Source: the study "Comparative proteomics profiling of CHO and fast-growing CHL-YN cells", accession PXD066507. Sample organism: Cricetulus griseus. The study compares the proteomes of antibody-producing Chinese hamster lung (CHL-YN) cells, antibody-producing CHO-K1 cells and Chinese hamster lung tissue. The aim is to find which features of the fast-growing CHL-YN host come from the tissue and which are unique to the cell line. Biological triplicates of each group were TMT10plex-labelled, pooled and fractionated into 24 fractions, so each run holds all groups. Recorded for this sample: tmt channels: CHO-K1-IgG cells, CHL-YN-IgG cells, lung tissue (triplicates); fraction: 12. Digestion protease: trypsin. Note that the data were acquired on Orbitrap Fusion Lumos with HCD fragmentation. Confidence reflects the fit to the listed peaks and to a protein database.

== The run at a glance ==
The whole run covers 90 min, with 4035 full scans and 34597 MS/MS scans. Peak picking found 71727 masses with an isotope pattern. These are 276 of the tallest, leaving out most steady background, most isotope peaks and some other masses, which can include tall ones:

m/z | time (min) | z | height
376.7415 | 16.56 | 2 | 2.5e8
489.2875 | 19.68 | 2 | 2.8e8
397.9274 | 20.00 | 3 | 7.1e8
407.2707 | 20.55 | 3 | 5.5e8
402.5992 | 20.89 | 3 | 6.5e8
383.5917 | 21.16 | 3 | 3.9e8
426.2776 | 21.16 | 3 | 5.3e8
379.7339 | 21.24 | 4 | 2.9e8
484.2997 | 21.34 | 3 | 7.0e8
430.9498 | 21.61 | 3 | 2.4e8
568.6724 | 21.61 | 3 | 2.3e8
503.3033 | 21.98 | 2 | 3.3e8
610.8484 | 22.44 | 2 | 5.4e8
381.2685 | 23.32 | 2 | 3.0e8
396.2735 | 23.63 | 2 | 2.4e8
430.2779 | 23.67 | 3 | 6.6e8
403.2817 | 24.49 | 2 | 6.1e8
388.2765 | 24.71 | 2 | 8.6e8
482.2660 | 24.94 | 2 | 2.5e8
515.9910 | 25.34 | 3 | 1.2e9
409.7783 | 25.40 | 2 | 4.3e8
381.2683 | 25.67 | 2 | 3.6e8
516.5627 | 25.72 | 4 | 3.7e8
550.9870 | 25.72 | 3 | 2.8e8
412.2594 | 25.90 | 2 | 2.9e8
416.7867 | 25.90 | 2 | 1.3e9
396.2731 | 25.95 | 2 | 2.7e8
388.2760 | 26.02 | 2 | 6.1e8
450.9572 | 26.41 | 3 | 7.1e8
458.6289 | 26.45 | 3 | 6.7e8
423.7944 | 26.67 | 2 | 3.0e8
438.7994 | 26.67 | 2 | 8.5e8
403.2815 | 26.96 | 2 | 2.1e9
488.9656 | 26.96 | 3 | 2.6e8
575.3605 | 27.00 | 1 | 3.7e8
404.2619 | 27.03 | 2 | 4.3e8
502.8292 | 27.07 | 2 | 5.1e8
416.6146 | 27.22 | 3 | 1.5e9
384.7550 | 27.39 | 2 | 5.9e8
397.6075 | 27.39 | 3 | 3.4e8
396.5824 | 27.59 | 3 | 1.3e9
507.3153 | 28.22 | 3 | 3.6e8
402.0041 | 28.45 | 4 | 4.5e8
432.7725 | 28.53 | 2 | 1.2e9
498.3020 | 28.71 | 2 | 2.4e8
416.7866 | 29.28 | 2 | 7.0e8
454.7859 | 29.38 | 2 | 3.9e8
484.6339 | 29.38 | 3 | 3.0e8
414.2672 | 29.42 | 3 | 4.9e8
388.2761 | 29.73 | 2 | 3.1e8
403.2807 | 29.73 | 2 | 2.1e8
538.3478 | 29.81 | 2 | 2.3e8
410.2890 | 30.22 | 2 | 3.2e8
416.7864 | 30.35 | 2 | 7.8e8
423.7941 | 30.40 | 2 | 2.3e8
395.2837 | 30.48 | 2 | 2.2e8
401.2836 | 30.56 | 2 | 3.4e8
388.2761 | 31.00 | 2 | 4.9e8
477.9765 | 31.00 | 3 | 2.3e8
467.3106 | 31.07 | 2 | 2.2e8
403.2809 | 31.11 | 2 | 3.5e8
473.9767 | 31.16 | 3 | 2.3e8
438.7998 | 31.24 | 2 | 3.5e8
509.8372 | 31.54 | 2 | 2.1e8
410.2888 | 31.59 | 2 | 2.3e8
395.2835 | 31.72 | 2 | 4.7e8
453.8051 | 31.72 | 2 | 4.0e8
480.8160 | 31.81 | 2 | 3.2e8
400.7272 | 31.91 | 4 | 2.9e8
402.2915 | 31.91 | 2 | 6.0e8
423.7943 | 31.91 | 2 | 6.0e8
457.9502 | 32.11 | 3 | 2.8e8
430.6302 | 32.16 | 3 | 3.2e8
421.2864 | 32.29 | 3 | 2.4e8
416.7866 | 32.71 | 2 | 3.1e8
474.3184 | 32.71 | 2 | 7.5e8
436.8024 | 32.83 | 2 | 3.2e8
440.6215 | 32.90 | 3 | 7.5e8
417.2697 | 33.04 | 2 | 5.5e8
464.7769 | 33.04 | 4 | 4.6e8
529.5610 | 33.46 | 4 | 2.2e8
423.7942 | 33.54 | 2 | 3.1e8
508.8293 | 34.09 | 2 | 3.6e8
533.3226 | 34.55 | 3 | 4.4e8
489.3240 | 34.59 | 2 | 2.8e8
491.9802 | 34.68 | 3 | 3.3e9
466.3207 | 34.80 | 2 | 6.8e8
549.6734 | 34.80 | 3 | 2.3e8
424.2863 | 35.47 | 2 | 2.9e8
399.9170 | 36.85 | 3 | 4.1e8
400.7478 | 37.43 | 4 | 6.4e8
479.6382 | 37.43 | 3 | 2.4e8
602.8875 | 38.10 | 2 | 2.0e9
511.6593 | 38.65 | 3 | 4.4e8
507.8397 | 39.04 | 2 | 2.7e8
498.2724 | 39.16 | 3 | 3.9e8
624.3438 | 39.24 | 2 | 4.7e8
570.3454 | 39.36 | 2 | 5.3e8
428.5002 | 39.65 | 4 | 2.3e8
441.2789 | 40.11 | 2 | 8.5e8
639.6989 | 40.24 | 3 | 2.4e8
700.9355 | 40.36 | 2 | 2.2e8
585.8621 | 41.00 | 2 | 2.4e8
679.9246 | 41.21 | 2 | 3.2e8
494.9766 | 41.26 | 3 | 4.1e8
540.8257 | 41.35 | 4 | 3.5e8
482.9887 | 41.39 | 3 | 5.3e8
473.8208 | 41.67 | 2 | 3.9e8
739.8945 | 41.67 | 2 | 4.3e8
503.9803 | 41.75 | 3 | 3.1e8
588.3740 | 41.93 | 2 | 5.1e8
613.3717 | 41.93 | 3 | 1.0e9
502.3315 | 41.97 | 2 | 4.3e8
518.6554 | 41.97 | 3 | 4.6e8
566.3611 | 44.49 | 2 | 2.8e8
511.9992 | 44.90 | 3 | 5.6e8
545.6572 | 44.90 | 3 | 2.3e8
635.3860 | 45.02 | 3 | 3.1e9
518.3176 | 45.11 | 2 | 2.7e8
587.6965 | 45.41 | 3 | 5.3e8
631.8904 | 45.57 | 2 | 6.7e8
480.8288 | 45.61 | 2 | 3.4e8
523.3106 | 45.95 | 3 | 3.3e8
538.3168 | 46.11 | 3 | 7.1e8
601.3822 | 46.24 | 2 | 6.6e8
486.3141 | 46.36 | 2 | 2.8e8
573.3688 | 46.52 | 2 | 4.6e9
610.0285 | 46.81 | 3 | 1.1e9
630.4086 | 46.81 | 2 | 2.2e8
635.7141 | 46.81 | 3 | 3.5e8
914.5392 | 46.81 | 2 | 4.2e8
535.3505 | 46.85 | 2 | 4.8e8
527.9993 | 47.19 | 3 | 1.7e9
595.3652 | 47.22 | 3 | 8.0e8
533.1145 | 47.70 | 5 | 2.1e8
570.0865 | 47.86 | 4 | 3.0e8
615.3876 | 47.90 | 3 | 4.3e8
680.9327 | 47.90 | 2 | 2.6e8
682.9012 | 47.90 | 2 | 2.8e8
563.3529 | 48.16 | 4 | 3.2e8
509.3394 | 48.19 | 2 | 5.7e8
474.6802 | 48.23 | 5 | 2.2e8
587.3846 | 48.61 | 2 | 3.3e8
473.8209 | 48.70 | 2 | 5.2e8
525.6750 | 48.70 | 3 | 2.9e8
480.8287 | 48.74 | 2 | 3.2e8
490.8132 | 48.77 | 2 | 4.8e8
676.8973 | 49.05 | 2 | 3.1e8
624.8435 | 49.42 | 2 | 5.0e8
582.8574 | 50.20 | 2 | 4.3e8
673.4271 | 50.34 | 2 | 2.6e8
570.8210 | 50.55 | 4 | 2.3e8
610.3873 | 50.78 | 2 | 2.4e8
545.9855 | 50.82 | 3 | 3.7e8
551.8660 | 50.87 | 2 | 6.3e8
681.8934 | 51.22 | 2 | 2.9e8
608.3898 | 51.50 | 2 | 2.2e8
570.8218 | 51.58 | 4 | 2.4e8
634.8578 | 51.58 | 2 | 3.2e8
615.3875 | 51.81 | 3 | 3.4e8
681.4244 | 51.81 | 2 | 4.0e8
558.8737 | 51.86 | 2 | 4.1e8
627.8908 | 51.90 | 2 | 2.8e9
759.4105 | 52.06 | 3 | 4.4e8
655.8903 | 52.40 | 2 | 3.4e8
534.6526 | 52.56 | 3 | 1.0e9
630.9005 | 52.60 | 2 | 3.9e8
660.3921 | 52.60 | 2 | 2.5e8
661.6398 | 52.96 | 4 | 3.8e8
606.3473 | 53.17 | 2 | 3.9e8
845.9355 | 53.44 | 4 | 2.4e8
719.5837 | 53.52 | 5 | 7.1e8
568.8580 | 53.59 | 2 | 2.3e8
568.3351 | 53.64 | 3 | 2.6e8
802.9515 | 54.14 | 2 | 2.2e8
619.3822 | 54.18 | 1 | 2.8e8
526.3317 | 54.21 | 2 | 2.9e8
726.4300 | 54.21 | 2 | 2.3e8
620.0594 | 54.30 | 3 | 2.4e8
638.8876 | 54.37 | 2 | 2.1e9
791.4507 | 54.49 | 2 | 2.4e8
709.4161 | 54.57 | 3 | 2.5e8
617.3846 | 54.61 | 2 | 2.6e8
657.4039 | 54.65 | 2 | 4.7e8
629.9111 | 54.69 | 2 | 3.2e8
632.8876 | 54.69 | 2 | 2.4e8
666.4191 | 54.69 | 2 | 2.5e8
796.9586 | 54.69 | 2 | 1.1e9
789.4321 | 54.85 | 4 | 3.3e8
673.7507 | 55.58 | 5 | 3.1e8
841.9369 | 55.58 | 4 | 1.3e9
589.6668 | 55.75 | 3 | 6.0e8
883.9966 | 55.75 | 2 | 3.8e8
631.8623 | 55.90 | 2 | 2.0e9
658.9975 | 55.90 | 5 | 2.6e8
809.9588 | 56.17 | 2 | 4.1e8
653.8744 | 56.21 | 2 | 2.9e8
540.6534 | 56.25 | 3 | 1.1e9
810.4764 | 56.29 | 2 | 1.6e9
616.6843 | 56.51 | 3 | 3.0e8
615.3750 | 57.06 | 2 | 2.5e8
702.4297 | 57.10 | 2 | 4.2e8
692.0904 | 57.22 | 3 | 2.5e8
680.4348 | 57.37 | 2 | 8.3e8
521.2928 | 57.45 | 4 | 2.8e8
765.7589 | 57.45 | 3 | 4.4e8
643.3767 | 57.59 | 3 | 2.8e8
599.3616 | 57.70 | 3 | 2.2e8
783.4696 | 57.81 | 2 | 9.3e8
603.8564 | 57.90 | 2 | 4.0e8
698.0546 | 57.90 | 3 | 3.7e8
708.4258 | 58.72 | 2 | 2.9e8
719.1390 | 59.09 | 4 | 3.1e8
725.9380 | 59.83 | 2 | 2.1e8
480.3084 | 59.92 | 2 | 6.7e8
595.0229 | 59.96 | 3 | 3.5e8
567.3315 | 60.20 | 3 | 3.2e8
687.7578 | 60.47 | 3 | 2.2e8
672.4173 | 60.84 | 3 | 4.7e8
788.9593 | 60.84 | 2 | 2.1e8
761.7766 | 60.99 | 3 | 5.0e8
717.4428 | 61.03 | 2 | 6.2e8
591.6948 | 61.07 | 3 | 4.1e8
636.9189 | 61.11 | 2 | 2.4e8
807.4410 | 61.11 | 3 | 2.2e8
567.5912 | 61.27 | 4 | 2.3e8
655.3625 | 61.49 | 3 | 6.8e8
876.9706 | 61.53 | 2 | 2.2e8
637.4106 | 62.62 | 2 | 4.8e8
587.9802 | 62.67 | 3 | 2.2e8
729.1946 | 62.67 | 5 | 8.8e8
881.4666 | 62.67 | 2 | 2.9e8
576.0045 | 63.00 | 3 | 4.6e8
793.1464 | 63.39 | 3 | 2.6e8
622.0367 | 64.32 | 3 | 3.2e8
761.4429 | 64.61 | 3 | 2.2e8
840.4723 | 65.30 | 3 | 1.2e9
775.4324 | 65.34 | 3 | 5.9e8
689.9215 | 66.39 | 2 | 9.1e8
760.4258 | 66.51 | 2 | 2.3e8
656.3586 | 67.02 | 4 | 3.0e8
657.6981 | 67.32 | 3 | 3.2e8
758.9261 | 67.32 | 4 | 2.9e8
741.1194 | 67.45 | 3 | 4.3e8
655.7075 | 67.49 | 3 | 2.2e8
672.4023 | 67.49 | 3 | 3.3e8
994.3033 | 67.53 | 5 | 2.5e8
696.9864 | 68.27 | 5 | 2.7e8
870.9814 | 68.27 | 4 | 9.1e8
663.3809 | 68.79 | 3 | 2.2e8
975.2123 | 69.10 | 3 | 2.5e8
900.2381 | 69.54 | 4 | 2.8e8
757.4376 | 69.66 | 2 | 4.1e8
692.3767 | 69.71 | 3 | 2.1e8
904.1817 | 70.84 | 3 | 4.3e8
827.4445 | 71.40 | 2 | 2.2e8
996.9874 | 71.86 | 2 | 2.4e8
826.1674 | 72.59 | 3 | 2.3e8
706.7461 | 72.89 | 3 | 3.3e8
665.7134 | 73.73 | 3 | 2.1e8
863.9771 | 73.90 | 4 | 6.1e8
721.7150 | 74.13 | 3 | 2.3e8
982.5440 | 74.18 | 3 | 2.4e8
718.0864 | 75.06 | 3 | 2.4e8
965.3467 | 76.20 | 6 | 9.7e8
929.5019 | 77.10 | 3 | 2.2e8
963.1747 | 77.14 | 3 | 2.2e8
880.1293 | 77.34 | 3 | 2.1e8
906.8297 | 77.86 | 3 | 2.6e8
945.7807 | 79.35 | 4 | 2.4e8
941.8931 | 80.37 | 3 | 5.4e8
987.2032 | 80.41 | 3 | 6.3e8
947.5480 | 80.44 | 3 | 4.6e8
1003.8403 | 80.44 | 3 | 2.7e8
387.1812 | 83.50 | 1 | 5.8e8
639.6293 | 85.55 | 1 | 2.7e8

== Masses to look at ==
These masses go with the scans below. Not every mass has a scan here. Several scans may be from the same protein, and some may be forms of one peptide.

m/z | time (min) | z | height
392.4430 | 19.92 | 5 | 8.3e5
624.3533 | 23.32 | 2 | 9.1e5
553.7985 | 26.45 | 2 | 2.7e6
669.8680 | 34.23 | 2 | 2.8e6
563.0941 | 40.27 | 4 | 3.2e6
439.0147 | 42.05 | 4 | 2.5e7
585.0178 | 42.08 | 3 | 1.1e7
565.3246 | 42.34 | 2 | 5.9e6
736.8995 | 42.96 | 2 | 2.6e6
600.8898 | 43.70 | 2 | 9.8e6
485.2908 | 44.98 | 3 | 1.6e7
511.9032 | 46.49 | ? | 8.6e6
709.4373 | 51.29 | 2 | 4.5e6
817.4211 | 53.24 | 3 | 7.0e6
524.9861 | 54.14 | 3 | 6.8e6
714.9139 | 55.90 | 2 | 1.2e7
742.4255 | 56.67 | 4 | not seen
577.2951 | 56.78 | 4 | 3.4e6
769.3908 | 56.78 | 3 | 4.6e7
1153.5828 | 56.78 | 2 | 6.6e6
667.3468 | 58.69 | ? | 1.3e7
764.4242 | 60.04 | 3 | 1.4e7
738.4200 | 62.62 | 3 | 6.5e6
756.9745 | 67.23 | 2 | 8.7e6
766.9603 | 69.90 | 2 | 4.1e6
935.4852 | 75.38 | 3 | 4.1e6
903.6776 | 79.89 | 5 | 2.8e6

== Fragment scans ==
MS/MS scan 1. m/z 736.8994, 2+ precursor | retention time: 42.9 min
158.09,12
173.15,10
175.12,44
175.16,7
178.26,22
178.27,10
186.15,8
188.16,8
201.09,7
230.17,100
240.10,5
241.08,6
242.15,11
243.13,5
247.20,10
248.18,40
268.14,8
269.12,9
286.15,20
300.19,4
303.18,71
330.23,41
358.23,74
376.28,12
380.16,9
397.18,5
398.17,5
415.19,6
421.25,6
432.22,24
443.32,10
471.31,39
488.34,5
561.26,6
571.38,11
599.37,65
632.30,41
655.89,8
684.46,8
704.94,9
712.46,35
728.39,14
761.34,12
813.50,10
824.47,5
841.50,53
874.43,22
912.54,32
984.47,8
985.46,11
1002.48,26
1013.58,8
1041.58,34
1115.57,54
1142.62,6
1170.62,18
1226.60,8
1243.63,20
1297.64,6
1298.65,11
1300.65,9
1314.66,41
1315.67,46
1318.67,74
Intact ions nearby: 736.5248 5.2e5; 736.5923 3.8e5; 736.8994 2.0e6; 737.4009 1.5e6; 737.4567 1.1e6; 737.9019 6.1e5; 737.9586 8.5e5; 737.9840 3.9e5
Sequence: (tmt)-QLQLEAEEQR
Conf.: 0.99
Ions assigned:
tag ion: 230.17
b1: 358.23
y2: 303.18
b3: 599.37
y9: 1115.57
b5: 841.50
y1: 175.12
y5: 632.30
a1: 330.23
b2: 471.31
b4: 712.46
b7: 1041.58
b6: 912.54
y8: 1002.48
y3: 432.22
y7: 874.43
y2-NH3: 286.15
b8: 1170.62
prec-NH3++: 728.39
y6: 761.34
y1-NH3: 158.09
a3: 571.38
internal LQ: 242.15
y8-NH3: 985.46
a2: 443.32
a5: 813.50
y8-H2O: 984.47
a4: 684.46
a7: 1013.58
internal EA: 201.09
y4: 561.26
a8: 1142.62
y3-NH3: 415.19
internal LE: 243.13
b5-NH3: 824.47

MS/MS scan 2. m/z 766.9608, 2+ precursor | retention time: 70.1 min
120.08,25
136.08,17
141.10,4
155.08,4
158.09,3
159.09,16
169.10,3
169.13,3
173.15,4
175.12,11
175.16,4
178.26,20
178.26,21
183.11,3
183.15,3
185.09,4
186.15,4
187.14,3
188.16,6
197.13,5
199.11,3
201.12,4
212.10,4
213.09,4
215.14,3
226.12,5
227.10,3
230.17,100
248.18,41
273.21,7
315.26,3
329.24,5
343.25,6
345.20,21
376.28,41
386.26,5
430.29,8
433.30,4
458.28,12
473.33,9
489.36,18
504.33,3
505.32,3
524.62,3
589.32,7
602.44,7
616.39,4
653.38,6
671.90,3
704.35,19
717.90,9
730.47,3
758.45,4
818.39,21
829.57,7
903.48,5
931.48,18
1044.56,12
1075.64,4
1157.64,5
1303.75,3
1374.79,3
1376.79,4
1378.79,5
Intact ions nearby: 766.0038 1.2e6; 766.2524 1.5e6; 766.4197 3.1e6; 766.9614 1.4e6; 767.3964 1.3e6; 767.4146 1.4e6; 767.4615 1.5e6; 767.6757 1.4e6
Sequence: (tmt)-DIMDNLILK(tmt)
Conf.: 0.99
Ions assigned:
tag ion: 230.17
y1: 376.28
b1: 345.20
b5: 818.39
b4: 704.35
b6: 931.48
y2: 489.36
b7: 1044.56
b2: 458.28
a2: 430.29
y5: 829.57
y3: 602.44
b3: 589.32
a6: 903.48
b8: 1157.64
y7: 1075.64
prec-NH3++: 758.45

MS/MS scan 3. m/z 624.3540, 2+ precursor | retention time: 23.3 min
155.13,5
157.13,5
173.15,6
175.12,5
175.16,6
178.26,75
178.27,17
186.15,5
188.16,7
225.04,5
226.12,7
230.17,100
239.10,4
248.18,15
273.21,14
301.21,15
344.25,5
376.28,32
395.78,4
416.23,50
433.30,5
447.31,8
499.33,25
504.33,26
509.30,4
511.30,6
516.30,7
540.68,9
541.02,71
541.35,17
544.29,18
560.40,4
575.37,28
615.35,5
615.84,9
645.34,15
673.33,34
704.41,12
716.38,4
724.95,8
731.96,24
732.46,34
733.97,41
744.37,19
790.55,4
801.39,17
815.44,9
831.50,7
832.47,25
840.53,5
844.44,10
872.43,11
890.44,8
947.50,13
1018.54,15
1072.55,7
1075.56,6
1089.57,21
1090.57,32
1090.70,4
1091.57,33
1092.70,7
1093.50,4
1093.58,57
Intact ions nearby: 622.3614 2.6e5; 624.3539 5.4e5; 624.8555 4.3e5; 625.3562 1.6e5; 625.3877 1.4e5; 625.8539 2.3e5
Sequence: (tmt)-ADQEAGAK(tmt)
Conf.: 0.99
Ions assigned:
tag ion: 230.17
b2: 416.23
b4: 673.33
y1: 376.28
y4: 575.37
y3: 504.33
y6: 832.47
b5: 744.37
b3: 544.29
b6: 801.39
b1: 301.21
a4: 645.34
a1: 273.21
y7: 947.50
y5: 704.41
b7: 872.43
a7: 844.44
y6-NH3: 815.44
prec-NH3++: 615.84
y2: 447.31
a3: 516.30
prec-H2O++: 615.35
a5: 716.38

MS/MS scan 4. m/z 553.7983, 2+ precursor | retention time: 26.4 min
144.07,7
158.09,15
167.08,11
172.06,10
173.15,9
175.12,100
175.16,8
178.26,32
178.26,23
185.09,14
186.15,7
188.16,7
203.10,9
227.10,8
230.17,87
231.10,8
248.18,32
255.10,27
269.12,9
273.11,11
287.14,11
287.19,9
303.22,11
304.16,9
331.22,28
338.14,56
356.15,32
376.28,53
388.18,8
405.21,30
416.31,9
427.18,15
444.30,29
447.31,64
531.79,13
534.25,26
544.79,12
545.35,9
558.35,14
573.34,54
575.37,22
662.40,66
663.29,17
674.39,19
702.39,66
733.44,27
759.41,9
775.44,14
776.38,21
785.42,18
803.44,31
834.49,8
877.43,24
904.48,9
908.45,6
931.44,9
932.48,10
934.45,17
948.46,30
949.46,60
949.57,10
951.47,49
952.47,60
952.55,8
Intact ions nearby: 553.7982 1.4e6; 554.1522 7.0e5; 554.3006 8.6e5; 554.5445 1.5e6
Sequence: (tmt)-TIEETER
Conf.: 0.99
Ions assigned:
y1: 175.12
tag ion: 230.17
b4: 702.39
b3: 573.34
b5: 803.44
y3: 405.21
b2: 444.30
b1: 331.22
y4: 534.25
y6: 776.38
a4: 674.39
b5-H2O: 785.42
y5: 663.29
y1-NH3: 158.09
a5: 775.44
prec-H2O++: 544.79
y2-NH3: 287.14
a1: 303.22
b6: 932.48
a3: 545.35
a2: 416.31
a6: 904.48
y2: 304.16
y3-NH3: 388.18

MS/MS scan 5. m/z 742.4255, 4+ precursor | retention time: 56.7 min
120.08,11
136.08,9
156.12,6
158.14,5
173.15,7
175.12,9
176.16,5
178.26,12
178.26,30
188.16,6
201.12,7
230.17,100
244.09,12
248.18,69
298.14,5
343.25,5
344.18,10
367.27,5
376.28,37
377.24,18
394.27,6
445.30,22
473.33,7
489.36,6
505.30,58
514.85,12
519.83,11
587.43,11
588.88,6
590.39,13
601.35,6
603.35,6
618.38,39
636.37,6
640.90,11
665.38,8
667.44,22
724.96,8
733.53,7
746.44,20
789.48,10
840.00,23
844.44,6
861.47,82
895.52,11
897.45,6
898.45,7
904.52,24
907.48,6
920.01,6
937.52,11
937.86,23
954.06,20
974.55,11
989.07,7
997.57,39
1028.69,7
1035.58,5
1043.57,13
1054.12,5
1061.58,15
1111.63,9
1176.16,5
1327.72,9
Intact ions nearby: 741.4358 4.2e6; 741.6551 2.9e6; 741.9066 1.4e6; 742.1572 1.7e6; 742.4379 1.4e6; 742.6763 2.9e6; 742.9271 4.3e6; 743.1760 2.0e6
Sequence: (tmt)-AFGLQPK(tmt)DPNGK(tmt)C(cam)DPYIK(tmt) isolated at M+2
Conf.: 0.55
Competing matches: (tmt)-AFGLQPK(tmt)DPN(deam)GK(tmt)C(cam)DPYIK(tmt) isolated at M+1 (prob. 0.25)
The extra dalton could be deamidation or an isotope peak.
Ions assigned, assuming the first:
tag ion: 230.17
b3: 505.30
b4: 618.38
y1: 376.28
b5: 746.44
a4: 590.39
immonium F: 120.08
immonium Y: 136.08
y2: 489.36

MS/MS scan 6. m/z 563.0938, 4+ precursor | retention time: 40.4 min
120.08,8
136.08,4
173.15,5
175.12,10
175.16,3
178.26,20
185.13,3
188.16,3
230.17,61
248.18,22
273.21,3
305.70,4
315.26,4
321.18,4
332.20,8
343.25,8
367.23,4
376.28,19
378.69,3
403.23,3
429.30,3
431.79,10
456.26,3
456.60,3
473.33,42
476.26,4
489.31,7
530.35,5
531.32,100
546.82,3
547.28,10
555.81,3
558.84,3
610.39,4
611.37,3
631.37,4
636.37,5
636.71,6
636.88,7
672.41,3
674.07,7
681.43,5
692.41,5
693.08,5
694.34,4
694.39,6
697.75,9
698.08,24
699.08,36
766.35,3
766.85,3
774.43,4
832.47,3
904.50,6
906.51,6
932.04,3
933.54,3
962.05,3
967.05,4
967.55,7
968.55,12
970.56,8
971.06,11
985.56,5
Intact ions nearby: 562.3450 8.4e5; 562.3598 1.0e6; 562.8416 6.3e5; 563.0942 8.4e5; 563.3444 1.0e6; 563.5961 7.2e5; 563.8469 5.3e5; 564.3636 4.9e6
Sequence: (tmt)-LISEQK(tmt)DDK(tmt)EK(tmt)
Conf.: 0.90
Ions assigned:
tag ion: 230.17
y1: 376.28
y3++: 431.79
b1: 343.25
y4++: 489.31
b7++: 636.88
y10+++ 13C: 636.71
b8++: 694.39
y10+++: 636.37
a1: 315.26
prec-NH3++++: 558.84
b4: 672.41
y5++: 546.82

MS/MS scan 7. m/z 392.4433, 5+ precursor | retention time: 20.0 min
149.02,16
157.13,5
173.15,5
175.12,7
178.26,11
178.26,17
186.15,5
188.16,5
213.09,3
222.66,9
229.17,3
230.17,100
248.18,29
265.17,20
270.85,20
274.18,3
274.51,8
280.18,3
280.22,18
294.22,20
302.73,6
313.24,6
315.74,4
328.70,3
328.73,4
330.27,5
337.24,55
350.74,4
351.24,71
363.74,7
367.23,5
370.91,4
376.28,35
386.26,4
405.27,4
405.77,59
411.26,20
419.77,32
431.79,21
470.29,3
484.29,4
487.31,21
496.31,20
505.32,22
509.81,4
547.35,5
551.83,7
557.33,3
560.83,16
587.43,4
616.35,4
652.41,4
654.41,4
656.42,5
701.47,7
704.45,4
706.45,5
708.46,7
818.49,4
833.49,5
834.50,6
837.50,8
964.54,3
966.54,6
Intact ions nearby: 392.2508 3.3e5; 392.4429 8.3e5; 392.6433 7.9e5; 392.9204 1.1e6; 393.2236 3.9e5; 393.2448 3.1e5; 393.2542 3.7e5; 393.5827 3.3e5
Sequence: (tmt)-K(tmt)NHEEK(tmt)EK(tmt)
Conf.: 0.99
Ions assigned:
tag ion: 230.17
b2++: 351.24
y1: 376.28
b3++: 419.77
y2: 505.32
y2-H2O: 487.31
y3++: 431.79
b1++: 294.22
b3-NH3++: 411.26
y4++: 496.31
y5++: 560.83
b2: 701.47
y5-H2O++: 551.83
b1: 587.43
b4++: 484.29
internal EEK(tmt): 616.35
b3+++: 280.18

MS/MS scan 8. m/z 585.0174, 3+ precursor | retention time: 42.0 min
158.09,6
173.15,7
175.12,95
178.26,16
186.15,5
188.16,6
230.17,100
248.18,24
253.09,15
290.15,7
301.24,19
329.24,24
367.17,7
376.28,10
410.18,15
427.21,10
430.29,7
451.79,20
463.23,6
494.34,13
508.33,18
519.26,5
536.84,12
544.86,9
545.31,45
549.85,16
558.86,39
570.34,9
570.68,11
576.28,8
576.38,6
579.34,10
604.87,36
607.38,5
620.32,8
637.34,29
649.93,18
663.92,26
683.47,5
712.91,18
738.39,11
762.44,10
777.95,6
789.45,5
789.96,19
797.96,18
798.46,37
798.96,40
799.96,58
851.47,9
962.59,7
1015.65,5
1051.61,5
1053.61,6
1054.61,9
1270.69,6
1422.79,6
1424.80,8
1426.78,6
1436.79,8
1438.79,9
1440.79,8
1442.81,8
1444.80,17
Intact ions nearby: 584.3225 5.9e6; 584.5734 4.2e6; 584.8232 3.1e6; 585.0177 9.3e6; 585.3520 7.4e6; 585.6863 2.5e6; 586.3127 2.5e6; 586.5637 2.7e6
Sequence: (tmt)-VTDK(tmt)LTPIHDR
Conf.: 0.99
Ions assigned:
tag ion: 230.17
y1: 175.12
b3: 545.31
b6++: 558.86
y8++: 604.87
y5: 637.34
b8++: 663.92
b1: 329.24
b4++: 451.79
b10++: 789.96
a1: 301.24
y10++: 712.91
b5++: 508.33
b6-H2O++: 549.85
internal HD: 253.09
y3-NH3: 410.18
y6: 738.39
prec-NH3+++: 579.34
y3: 427.21
y7: 851.47
y10: 1424.80
y5-NH3: 620.32
y2: 290.15
b2: 430.29
y1-NH3: 158.09
internal PIHD: 463.23
b7++: 607.38
b5: 1015.65

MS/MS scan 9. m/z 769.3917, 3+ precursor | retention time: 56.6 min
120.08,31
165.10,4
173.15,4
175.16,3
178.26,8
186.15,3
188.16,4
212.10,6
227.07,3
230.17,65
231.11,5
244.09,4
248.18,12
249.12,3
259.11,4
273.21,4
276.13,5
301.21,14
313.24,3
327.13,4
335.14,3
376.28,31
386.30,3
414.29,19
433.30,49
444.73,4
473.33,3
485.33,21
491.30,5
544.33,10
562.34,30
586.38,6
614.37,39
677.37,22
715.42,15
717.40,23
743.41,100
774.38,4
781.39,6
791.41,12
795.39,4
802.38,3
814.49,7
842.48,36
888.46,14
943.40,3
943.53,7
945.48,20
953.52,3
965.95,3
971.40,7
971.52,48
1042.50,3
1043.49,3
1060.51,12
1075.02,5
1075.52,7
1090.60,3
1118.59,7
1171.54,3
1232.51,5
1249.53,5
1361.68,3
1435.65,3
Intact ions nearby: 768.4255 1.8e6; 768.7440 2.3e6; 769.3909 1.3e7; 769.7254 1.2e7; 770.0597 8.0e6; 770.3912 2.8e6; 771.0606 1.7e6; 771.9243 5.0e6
Sequence: (tmt)-ALAEEVEFQDGPNDEGK(tmt)
Conf.: 0.99
Ions assigned:
b5: 743.41
tag ion: 230.17
y2: 433.30
b7: 971.52
b4: 614.37
b6: 842.48
immonium F: 120.08
y1: 376.28
y3: 562.34
y4: 677.37
b3: 485.33
y7: 945.48
b2: 414.29
a5: 715.42
y6: 888.46
b1: 301.21
y8: 1060.51
y5: 791.41
y3-H2O: 544.33
a6: 814.49
a7: 943.53
b8: 1118.59
a4: 586.38
internal PN: 212.10
internal FQ: 276.13
internal PND: 327.13
a1: 273.21
y5-NH3: 774.38
y6++: 444.73
internal QD: 244.09
a2: 386.30
y9-NH3: 1171.54
b10: 1361.68
y8-H2O: 1042.50
b7-H2O: 953.52
y8-NH3: 1043.49
a8: 1090.60

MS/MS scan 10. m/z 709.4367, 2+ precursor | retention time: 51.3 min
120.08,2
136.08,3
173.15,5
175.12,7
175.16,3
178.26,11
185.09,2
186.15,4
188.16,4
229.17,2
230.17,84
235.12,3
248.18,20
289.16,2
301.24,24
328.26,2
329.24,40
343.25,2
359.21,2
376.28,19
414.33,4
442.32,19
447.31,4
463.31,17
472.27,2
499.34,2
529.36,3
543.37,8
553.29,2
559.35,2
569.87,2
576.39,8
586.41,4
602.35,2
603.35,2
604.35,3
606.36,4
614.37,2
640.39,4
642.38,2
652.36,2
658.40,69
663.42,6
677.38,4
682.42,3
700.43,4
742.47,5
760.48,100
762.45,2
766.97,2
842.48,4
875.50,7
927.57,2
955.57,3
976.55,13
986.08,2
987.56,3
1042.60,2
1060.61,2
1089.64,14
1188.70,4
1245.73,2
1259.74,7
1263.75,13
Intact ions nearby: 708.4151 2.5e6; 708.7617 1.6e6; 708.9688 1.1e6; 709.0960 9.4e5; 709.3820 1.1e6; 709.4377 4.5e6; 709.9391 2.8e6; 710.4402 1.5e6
Sequence: (tmt)-VITDPSLSK(tmt)
Conf.: 0.99
Ions assigned:
y5: 760.48
tag ion: 230.17
b4: 658.40
b1: 329.24
a1: 301.24
b2: 442.32
y1: 376.28
y2: 463.31
y8: 1089.64
y7: 976.55
y3: 576.39
b3: 543.37
y6: 875.50
y4: 663.42
y5-H2O: 742.47
b6: 842.48
a2: 414.33
b4-H2O: 640.39
prec-H2O++: 700.43
b7: 955.57
a7: 927.57
b8: 1042.60
internal PS: 185.09

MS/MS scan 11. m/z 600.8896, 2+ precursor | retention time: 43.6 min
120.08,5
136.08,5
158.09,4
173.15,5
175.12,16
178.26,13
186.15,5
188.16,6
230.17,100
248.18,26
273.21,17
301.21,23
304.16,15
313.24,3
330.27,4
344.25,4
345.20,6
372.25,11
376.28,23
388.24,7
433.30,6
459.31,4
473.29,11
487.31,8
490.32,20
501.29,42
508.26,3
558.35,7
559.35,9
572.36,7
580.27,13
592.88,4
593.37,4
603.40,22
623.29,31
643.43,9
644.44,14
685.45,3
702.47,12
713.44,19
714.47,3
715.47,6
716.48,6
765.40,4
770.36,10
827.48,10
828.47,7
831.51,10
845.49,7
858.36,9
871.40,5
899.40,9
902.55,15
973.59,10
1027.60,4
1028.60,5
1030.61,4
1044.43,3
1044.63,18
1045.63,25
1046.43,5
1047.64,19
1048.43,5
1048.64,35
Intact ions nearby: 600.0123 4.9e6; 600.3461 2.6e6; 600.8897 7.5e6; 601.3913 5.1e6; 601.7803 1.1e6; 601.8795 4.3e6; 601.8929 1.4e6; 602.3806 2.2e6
Sequence: (tmt)-ASVAPLGK(tmt)
Conf.: 0.90
Ions assigned:
tag ion: 230.17
y1: 376.28
b1: 301.21
a1: 273.21
y4: 643.43
b3: 487.31
b4: 558.35
b2: 388.24
y2: 433.30
a3: 459.31
y5: 714.47
Probably co-isolated: (tmt)-AAEVLNK(tmt), charge 2, m/z 601.88; its peaks: b2 372.25, y2 490.32, b3 501.29, y3 603.40, y4 702.47, b5 713.44, b6 827.48, y5 831.51, y6 902.55

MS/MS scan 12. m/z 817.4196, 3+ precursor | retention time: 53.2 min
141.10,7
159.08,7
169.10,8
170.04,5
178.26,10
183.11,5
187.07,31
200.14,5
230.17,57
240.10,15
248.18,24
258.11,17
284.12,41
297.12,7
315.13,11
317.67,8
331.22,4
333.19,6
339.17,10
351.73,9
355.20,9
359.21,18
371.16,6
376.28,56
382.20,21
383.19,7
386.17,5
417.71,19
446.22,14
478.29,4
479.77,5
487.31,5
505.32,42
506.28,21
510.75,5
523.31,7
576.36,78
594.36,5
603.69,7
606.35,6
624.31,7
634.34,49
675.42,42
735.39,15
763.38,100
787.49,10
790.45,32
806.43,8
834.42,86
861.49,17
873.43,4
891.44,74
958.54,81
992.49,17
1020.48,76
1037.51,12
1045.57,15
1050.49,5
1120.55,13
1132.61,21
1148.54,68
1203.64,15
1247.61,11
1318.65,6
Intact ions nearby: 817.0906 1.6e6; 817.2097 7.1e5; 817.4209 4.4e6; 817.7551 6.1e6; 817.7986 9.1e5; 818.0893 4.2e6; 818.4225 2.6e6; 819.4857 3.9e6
Sequence: (tmt)-EFQEAGEQVASSPADVAEK(tmt)
Conf.: 0.99
Ions assigned:
b4: 763.38
b5: 834.42
y7: 958.54
y3: 576.36
b7: 1020.48
b6: 891.44
b8: 1148.54
tag ion: 230.17
y1: 376.28
b3: 634.34
y2: 505.32
y4: 675.42
internal PAD: 284.12
y5: 790.45
internal GE: 187.07
b2: 506.28
y9: 1132.61
b1: 359.21
internal QE: 258.11
a7: 992.49
y6: 861.49
a4: 735.39
y10: 1203.64
y8: 1045.57
internal QE-H2O: 240.10
a8: 1120.55
y18-H2O++: 1037.51
internal GEQ: 315.13
b9: 1247.61
internal PA: 169.10
a5: 806.43
internal PADV: 383.19
internal PA-CO: 141.10
internal GEQ-H2O: 297.12
internal AS: 159.08
a3: 606.35
b10: 1318.65
internal SPAD: 371.16
internal QEAG: 386.17
y7++: 479.77
y2-H2O: 487.31
a1: 331.22
b6-H2O: 873.43
a2: 478.29

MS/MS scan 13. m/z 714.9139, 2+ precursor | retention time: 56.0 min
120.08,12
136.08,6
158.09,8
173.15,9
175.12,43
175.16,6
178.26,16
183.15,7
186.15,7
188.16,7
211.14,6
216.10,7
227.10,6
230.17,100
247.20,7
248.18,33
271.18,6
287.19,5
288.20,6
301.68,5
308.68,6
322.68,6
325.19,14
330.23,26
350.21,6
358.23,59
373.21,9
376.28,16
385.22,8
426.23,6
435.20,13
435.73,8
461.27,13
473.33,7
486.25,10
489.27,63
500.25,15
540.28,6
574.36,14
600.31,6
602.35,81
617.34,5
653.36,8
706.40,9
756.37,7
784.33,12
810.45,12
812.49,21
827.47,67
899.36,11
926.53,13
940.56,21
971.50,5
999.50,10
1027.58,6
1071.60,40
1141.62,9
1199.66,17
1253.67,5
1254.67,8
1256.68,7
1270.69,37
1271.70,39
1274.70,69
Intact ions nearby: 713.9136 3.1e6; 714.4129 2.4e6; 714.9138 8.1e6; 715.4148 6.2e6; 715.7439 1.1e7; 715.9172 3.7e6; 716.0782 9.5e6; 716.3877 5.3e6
Sequence: (tmt)-QMLPLNTNIR
Conf.: 0.99
Ions assigned:
tag ion: 230.17
b3: 602.35
y7: 827.47
b2: 489.27
b1: 358.23
y1: 175.12
y9: 1071.60
a1: 330.23
b5: 812.49
y8: 940.56
a3: 574.36
internal PLN: 325.19
b6: 926.53
a2: 461.27
y7-NH3: 810.45
b8: 1141.62
prec-NH3++: 706.40
y1-NH3: 158.09
y3-NH3: 385.22
internal PLNTNI: 653.36
internal NT: 216.10
internal LP-CO: 183.15
y5-NH3: 600.31
internal LP: 211.14
y2: 288.20
internal PLNTN: 540.28
y2-NH3: 271.18
b7: 1027.58
internal PLNT: 426.23
y5: 617.34

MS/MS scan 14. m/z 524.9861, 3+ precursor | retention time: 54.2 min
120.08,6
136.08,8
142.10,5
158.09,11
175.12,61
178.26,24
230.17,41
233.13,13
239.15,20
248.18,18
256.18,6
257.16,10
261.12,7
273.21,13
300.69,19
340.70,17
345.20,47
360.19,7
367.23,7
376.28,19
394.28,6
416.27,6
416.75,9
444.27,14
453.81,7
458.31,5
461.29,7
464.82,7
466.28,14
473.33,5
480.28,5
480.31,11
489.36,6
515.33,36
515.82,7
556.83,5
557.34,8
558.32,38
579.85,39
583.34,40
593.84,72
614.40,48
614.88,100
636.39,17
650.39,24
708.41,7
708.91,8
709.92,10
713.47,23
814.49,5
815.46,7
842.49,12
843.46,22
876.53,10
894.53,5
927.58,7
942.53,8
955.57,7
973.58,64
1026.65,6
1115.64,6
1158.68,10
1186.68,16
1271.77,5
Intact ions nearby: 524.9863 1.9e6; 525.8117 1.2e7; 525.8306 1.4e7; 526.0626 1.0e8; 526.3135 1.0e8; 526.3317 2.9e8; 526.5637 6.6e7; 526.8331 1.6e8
Sequence: (tmt)-DVRPYVVGAIVR
Conf.: 0.99
Ions assigned:
y11++: 614.88
b9++: 593.84
y9: 973.58
y1: 175.12
y6: 614.40
b1: 345.20
tag ion: 230.17
b3-NH3: 583.34
b8++: 558.32
y5: 515.33
b10++: 650.39
y7: 713.47
b5-NH3: 843.46
b3++: 300.69
b4-NH3++: 340.70
b9: 1186.68
b2: 444.27
internal PY-CO: 233.13
y1-NH3: 158.09
y2-NH3: 257.16
a9: 1158.68
y8: 876.53
immonium Y: 136.08
b6-NH3: 942.53
internal PY: 261.12
internal PYV: 360.19
y2-H2O: 256.18
b8: 1115.64
a2: 416.27
b6++: 480.28
y4: 458.31
y10-NH3++: 556.83

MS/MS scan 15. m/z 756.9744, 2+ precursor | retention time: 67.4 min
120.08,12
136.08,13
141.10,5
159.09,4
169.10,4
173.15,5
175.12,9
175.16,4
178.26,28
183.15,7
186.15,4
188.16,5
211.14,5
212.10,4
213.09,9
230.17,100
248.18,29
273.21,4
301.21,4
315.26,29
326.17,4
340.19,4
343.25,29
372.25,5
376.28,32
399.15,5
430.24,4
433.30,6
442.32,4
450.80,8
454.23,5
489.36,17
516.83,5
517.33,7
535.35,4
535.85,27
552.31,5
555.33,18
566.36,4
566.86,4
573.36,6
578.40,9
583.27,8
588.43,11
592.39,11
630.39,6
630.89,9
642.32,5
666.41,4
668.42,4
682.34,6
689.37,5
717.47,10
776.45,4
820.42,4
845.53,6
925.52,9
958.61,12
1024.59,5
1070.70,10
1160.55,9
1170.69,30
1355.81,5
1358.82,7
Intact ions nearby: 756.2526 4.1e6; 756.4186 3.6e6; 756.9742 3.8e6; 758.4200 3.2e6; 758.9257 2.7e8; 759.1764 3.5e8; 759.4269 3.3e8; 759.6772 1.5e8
Sequence: (tmt)-LPDLQEVIK(tmt)
Conf.: 0.99
Ions assigned:
tag ion: 230.17
y1: 376.28
y8: 1170.69
a1: 315.26
b1: 343.25
b3: 555.33
y2: 489.36
y6: 958.61
y3: 588.43
y4: 717.47
b6: 925.52
internal PDLQE: 583.27
y5: 845.53
internal PDLQEV: 682.34
b7: 1024.59
internal PDLQ: 454.23
internal PDL: 326.17
b4: 668.42

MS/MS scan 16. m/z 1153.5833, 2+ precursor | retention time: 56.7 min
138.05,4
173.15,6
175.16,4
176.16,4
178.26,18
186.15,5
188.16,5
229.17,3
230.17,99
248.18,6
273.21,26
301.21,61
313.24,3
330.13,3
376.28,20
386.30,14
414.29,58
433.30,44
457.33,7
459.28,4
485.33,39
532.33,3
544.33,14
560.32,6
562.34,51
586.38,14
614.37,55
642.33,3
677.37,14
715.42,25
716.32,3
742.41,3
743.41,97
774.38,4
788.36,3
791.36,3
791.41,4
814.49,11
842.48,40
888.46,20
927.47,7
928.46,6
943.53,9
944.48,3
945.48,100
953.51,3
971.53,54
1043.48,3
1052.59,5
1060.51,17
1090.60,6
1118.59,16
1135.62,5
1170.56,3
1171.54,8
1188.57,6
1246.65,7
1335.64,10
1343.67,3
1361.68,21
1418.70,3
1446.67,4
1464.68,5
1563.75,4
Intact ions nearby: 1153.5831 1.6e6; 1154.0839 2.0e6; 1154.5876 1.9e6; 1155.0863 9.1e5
Same neutral mass as scan 9, in a different charge state and at about the same time. The peaks in common include scan 9's y1, y2, y3, y4, y5, y6, y7 and y8.
Sequence: (tmt)-ALAEEVEFQDGPNDEGK(tmt)
Conf.: 0.99
Ions assigned:
y7: 945.48
tag ion: 230.17
b5: 743.41
b1: 301.21
b2: 414.29
b4: 614.37
b7: 971.53
y3: 562.34
y2: 433.30
b6: 842.48
b3: 485.33
a1: 273.21
a5: 715.42
b10: 1361.68
y6: 888.46
y1: 376.28
y8: 1060.51
b8: 1118.59
a2: 386.30
a4: 586.38
y4: 677.37
y3-H2O: 544.33
a6: 814.49
y10: 1335.64
a7: 943.53
y9-NH3: 1171.54
b9: 1246.65
a3: 457.33
y7-H2O: 927.47
y9: 1188.57
a8: 1090.60
y7-NH3: 928.46
y11: 1464.68
y11-H2O: 1446.67
y5-NH3: 774.38
y5: 791.41
y12: 1563.75
b11: 1418.70
b10-H2O: 1343.67
internal AEE: 330.13
b7-H2O: 953.51
y8-NH3: 1043.48
y9-H2O: 1170.56

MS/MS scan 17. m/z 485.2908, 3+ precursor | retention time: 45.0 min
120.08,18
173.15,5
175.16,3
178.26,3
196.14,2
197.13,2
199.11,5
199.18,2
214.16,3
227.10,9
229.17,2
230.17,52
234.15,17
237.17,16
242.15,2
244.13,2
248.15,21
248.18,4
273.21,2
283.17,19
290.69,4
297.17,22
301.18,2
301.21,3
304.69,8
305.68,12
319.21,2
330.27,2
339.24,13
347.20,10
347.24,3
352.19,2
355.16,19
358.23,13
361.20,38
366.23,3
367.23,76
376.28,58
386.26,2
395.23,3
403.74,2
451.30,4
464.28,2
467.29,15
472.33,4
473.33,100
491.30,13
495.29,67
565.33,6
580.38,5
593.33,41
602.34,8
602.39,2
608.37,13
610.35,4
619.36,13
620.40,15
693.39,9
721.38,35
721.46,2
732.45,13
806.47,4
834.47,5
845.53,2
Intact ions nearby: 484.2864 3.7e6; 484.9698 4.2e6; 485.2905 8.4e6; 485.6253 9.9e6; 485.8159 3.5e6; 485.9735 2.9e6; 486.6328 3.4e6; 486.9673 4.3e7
Sequence: (tmt)-HPEQIFPK(tmt)
Conf.: 0.99
Ions assigned:
y2: 473.33
b1: 367.23
y1: 376.28
tag ion: 230.17
b3: 593.33
b4++: 361.20
b4: 721.38
b3++: 297.17
internal PEQ: 355.16
immonium F: 120.08
y2++: 237.17
y3: 620.40
a1: 339.24
a4: 693.39
internal PE: 227.10
a3: 565.33
b5: 834.47
internal PE-CO: 199.11
a5: 806.47
internal QI-CO: 214.16
b4-H2O++: 352.19
y3-H2O: 602.39
b2: 464.28
internal QI: 242.15
Probably co-isolated: (tmt)-AGHLILQDK(tmt), charge 3, m/z 484.97; its peaks: b2 358.23, y2 491.30, b3 495.29, b4 608.37, y3 619.36, b5 721.46, y4 732.45, y5 845.53

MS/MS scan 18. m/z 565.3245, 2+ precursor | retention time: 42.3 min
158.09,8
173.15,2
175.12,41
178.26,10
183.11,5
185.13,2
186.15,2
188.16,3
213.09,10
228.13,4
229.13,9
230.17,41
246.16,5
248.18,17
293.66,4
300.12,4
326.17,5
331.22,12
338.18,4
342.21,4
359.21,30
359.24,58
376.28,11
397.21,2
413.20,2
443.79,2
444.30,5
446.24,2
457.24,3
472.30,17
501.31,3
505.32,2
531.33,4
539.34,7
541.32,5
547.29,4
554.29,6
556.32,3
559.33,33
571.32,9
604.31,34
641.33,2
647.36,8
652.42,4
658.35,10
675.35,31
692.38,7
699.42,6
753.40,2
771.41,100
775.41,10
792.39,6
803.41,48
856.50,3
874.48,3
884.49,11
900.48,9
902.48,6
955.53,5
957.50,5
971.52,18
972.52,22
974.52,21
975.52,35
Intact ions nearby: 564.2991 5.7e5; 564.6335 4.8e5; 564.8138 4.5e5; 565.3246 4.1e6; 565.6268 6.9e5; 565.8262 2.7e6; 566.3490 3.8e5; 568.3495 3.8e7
Sequence: (tmt)-ELSPDIAR
Conf.: 0.99
Ions assigned:
b5: 771.41
y3: 359.24
y1: 175.12
tag ion: 230.17
b3: 559.33
b1: 359.21
b2: 472.30
a1: 331.22
b6: 884.49
y6: 658.35
internal PD: 213.09
y2-NH3: 229.13
y5: 571.32
y1-NH3: 158.09
y5-NH3: 554.29
b3-H2O: 541.32
y2: 246.16
internal PDI: 326.17
a2: 444.30
b7: 955.53
a3: 531.33
internal SPD: 300.12
y3-NH3: 342.21
a6: 856.50
y4-NH3: 457.24
prec-H2O++: 556.32
y6-NH3: 641.33
b5-H2O: 753.40
internal IA: 185.13
internal PDIA: 397.21
internal LSPD: 413.20

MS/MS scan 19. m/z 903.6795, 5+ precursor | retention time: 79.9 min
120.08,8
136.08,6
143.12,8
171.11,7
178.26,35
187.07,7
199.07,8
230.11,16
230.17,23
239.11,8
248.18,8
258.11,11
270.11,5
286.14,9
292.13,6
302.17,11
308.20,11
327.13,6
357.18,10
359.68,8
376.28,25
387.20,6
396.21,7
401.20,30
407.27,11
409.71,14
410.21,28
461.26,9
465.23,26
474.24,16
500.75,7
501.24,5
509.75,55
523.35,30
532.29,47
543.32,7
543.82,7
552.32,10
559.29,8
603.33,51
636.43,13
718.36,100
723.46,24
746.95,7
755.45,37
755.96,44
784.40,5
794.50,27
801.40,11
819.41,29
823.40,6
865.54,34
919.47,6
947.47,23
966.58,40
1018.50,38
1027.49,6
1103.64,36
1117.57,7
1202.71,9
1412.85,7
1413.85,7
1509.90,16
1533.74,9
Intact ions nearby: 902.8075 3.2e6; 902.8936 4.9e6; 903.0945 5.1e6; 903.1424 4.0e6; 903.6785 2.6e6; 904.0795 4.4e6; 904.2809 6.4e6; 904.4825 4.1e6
Sequence: (tmt)-SGSAADTQAVADAVTYQLGFHSIELNEPPLVHTAASLFK(tmt)
Conf.: 0.99
Ions assigned:
b6: 718.36
b5: 603.33
b4: 532.29
y12++ 13C: 755.96
y7: 966.58
b9: 1018.50
y12++: 755.45
y8: 1103.64
y6: 865.54
y2: 523.35
b7: 819.41
y5: 794.50
y1: 376.28
y4: 723.46
b8: 947.47
tag ion: 230.17
internal TQ: 230.11
y12: 1509.90
y3: 636.43
b7-H2O: 801.40
internal AAD: 258.11
internal PPLV: 407.27
internal PPL: 308.20
internal ELN: 357.18
y8++: 552.32
b3: 461.26
y9: 1202.71
internal VAD: 286.14
internal HT: 239.11
immonium F: 120.08
internal AV-CO: 143.12
internal AD: 187.07
b10: 1117.57
y8-H2O++ 13C: 543.82
y11: 1412.85
y11 13C: 1413.85
y8-H2O++: 543.32
internal AV: 171.11
immonium Y: 136.08
internal YQ: 292.13
a8: 919.47

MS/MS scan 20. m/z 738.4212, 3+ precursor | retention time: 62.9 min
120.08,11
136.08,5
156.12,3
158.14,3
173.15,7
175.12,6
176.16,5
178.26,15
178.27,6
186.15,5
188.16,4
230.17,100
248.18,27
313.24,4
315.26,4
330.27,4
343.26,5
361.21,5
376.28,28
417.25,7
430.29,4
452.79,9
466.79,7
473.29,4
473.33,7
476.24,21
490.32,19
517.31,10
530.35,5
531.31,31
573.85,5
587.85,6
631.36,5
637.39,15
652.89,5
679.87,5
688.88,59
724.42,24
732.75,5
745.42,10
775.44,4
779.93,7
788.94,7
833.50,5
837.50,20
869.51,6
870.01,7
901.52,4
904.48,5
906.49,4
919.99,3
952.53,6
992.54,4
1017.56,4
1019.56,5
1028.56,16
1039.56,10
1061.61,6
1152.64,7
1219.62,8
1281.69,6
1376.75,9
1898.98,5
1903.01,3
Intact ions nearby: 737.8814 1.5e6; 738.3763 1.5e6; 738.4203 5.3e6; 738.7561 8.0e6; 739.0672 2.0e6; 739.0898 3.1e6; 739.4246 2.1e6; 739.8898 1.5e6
Sequence: (tmt)-MDK(tmt)VELSDLSFNK(tmt)
Conf.: 0.99
Ions assigned:
tag ion: 230.17
b8++: 688.88
b5++: 531.31
y1: 376.28
y4: 724.42
b2: 476.24
y5: 837.50
y2: 490.32
y3: 637.39
immonium F: 120.08
y7: 1039.56
b9++: 745.42
b8: 1376.75
b4++: 466.79
y8: 1152.64
y11++ 13C: 870.01
b3++: 417.25
b10-H2O++: 779.93
b10++: 788.94
b6++: 587.85
y9: 1281.69
y6: 952.53
b5: 1061.61
y11++: 869.51
b7++: 631.36
b1: 361.21
b8-H2O++: 679.87
prec-NH3+++: 732.75
b3: 833.50
y2-NH3: 473.29

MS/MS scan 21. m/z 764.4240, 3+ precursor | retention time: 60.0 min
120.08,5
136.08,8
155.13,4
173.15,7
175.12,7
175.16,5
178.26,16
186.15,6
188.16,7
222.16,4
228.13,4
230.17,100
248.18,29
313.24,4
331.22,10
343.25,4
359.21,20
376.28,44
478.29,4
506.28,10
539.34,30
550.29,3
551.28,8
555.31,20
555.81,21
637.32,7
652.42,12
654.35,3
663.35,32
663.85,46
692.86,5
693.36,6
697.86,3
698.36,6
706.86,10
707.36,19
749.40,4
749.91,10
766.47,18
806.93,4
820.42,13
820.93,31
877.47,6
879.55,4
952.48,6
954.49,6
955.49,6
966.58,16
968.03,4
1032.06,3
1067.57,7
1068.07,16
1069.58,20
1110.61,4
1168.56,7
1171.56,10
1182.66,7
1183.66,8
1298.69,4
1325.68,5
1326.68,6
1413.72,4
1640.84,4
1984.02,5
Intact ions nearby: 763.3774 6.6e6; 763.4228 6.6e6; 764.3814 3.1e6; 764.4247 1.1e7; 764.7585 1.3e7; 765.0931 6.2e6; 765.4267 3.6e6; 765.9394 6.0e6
Sequence: (tmt)-EFMK(tmt)DTDSINLYK(tmt)
Conf.: 0.99
Ions assigned:
tag ion: 230.17
b7++ 13C: 663.85
y1: 376.28
b7++: 663.35
y2: 539.34
b5++ 13C: 555.81
b5++: 555.31
b1: 359.21
y4: 766.47
y6: 966.58
b10++: 820.42
y3: 652.42
a1: 331.22
b8++: 706.86
b2: 506.28
immonium Y: 136.08
y8 13C: 1183.66
b3: 637.32
y8: 1182.66
b7 13C: 1326.68
immonium F: 120.08
b7: 1325.68
y5: 879.55
a2: 478.29
b8-H2O++: 697.86

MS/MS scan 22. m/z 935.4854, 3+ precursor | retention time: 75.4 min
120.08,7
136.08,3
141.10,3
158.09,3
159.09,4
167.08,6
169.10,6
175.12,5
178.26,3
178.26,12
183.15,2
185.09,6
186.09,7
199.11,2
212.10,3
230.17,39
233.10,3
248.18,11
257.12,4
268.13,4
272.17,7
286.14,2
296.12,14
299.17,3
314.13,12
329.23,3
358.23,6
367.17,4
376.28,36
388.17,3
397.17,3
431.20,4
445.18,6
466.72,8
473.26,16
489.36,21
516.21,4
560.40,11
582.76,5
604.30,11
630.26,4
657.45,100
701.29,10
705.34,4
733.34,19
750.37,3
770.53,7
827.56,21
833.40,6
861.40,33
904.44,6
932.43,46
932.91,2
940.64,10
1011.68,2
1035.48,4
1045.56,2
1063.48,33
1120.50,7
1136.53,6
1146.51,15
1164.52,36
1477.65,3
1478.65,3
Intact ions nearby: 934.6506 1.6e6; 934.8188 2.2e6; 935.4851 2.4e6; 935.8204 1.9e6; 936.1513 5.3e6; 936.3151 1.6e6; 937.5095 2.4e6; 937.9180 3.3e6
Sequence: (tmt)-QDMEQAMTPSEMANALGLPALK(tmt)
Conf.: 0.99
Ions assigned:
y4: 657.45
b6: 932.43
tag ion: 230.17
y1: 376.28
b8: 1164.52
b7: 1063.48
b5: 861.40
y2: 489.36
y6: 827.56
b4: 733.34
b2: 473.26
b8-H2O: 1146.51
internal PSE-H2O: 296.12
internal PSE: 314.13
b3: 604.30
y3: 560.40
y7: 940.64
internal AN: 186.09
y5: 770.53
internal PS-H2O: 167.08
a5: 833.40
internal PS: 185.09
a8: 1136.53
b1: 358.23
internal PA: 169.10
internal PSEM: 445.18
a6: 904.44
internal PSEMAN: 630.26
a7: 1035.48
a4: 705.34
internal ANA: 257.12
internal PSEMA: 516.21
internal TPS-H2O: 268.13
b11 13C: 1478.65
b11: 1477.65
internal AN-CO: 158.09
internal MANA: 388.17
internal PA-CO: 141.10
internal NAL: 299.17
y4++: 329.23
internal MT: 233.10
internal TPS: 286.14
y8: 1011.68
internal TP: 199.11

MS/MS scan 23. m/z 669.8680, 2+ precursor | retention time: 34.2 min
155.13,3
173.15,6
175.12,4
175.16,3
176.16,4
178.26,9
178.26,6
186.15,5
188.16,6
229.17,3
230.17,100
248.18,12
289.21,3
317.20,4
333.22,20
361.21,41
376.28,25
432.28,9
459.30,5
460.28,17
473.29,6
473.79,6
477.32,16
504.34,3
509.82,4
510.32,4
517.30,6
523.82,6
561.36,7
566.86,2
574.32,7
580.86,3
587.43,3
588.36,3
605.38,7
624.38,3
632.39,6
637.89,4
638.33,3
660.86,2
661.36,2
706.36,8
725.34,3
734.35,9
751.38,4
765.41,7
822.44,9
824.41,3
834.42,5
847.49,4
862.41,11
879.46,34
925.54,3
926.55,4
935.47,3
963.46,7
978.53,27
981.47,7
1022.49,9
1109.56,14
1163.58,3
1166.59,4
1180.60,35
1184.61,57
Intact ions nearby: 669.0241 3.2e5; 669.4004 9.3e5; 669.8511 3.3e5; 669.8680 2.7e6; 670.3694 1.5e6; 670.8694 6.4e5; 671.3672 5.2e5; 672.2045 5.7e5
Sequence: (tmt)-MVGGC(cam)QTK(tmt)
Conf.: 0.99
Ions assigned:
tag ion: 230.17
b1: 361.21
y6: 879.46
y7: 978.53
y1: 376.28
a1: 333.22
b2: 460.28
y2: 477.32
b6: 862.41
a2: 432.28
b5: 734.35
y5: 822.44
a5: 706.36
b7: 963.46
y4: 765.41
y3: 605.38
b4: 574.32
b3: 517.30
a6: 834.42
a7: 935.47
y3-NH3: 588.36
prec-NH3++: 661.36
prec-H2O++: 660.86

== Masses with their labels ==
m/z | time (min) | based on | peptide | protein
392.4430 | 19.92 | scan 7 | (tmt)-K(tmt)NHEEK(tmt)EK(tmt) | Birc6
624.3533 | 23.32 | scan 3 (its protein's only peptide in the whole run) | (tmt)-ADQEAGAK(tmt) | Sde2 (rests on one peptide)
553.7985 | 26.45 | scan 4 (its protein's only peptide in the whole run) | (tmt)-TIEETER | Phospholipid-transporting ATPase (A0A8C2MNP3) (rests on one peptide)
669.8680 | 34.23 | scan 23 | (tmt)-MVGGC(cam)QTK(tmt) | Leucine rich repeat containing 47 (A0A8C2M7L6)
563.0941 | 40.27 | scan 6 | (tmt)-LISEQK(tmt)DDK(tmt)EK(tmt) | Birc6
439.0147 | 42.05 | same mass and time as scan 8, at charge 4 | (tmt)-VTDK(tmt)LTPIHDR | Psmb6
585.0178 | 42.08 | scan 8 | (tmt)-VTDK(tmt)LTPIHDR | Psmb6
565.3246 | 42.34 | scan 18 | (tmt)-ELSPDIAR | Leucine rich repeat containing 47 (A0A8C2M7L6)
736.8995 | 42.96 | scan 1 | (tmt)-QLQLEAEEQR | Leucine rich repeat containing 47 (A0A8C2M7L6)
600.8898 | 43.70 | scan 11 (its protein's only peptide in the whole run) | (tmt)-ASVAPLGK(tmt) | Ebp (rests on one peptide)
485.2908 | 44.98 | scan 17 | (tmt)-HPEQIFPK(tmt) | Mrps9
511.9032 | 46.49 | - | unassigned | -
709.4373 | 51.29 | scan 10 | (tmt)-VITDPSLSK(tmt) | Birc6
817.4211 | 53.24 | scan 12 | (tmt)-EFQEAGEQVASSPADVAEK(tmt) | Hibadh
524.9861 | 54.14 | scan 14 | (tmt)-DVRPYVVGAIVR | Leucine rich repeat containing 47 (A0A8C2M7L6)
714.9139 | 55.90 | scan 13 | (tmt)-QMLPLNTNIR | Xpo1
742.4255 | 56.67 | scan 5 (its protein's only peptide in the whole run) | (tmt)-AFGLQPK(tmt)DPNGK(tmt)C(cam)DPYIK(tmt) isolated at M+2 (uncertain) | Dysf, if the peptide is right (rests on one peptide)
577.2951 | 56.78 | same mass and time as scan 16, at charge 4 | (tmt)-ALAEEVEFQDGPNDEGK(tmt) | Cytochrome c1, heme protein, mitochondrial (A0A8C2M4Y2)
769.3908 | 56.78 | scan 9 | (tmt)-ALAEEVEFQDGPNDEGK(tmt) | Cytochrome c1, heme protein, mitochondrial (A0A8C2M4Y2)
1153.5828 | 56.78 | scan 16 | (tmt)-ALAEEVEFQDGPNDEGK(tmt) | Cytochrome c1, heme protein, mitochondrial (A0A8C2M4Y2)
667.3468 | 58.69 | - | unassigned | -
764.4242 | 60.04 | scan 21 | (tmt)-EFMK(tmt)DTDSINLYK(tmt) | Xpo1
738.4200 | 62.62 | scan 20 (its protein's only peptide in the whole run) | (tmt)-MDK(tmt)VELSDLSFNK(tmt) | B2M (rests on one peptide)
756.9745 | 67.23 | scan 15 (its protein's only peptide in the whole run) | (tmt)-LPDLQEVIK(tmt) | Dnase2 (rests on one peptide)
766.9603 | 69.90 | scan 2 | (tmt)-DIMDNLILK(tmt) | Leucine rich repeat containing 47 (A0A8C2M7L6)
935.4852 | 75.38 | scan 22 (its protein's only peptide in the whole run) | (tmt)-QDMEQAMTPSEMANALGLPALK(tmt) | Arl1 (rests on one peptide)
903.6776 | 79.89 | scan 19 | (tmt)-SGSAADTQAVADAVTYQLGFHSIELNEPPLVHTAASLFK(tmt) | Psmb6

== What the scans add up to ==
- Scans 1, 2, 14, 18 and 23: 5 peptides of Leucine rich repeat containing 47 (A0A8C2M7L6). These scans cover residues 254-261, 306-313, 389-400, 473-482 and 552-560 of its 640 residues.
- Scans 6, 7 and 10: 3 peptides of Dual E2 ubiquitin-conjugating enzyme/E3 ubiquitin-protein ligase BIRC6 (Birc6, A0A9J7GBH6). These scans cover residues 3897-3915 and 4027-4035 of its 4879 residues.
- Scans 8 and 19: 2 peptides of Proteasome subunit beta (Psmb6, A0A3L7GMZ6). These scans cover residues 63-73 and 79-117 of its 238 residues.
- Scans 13 and 21: 2 peptides of Exportin-1 (Xpo1, A0A8C2QBN1). These scans cover residues 296-305 and 443-455 of its 1071 residues.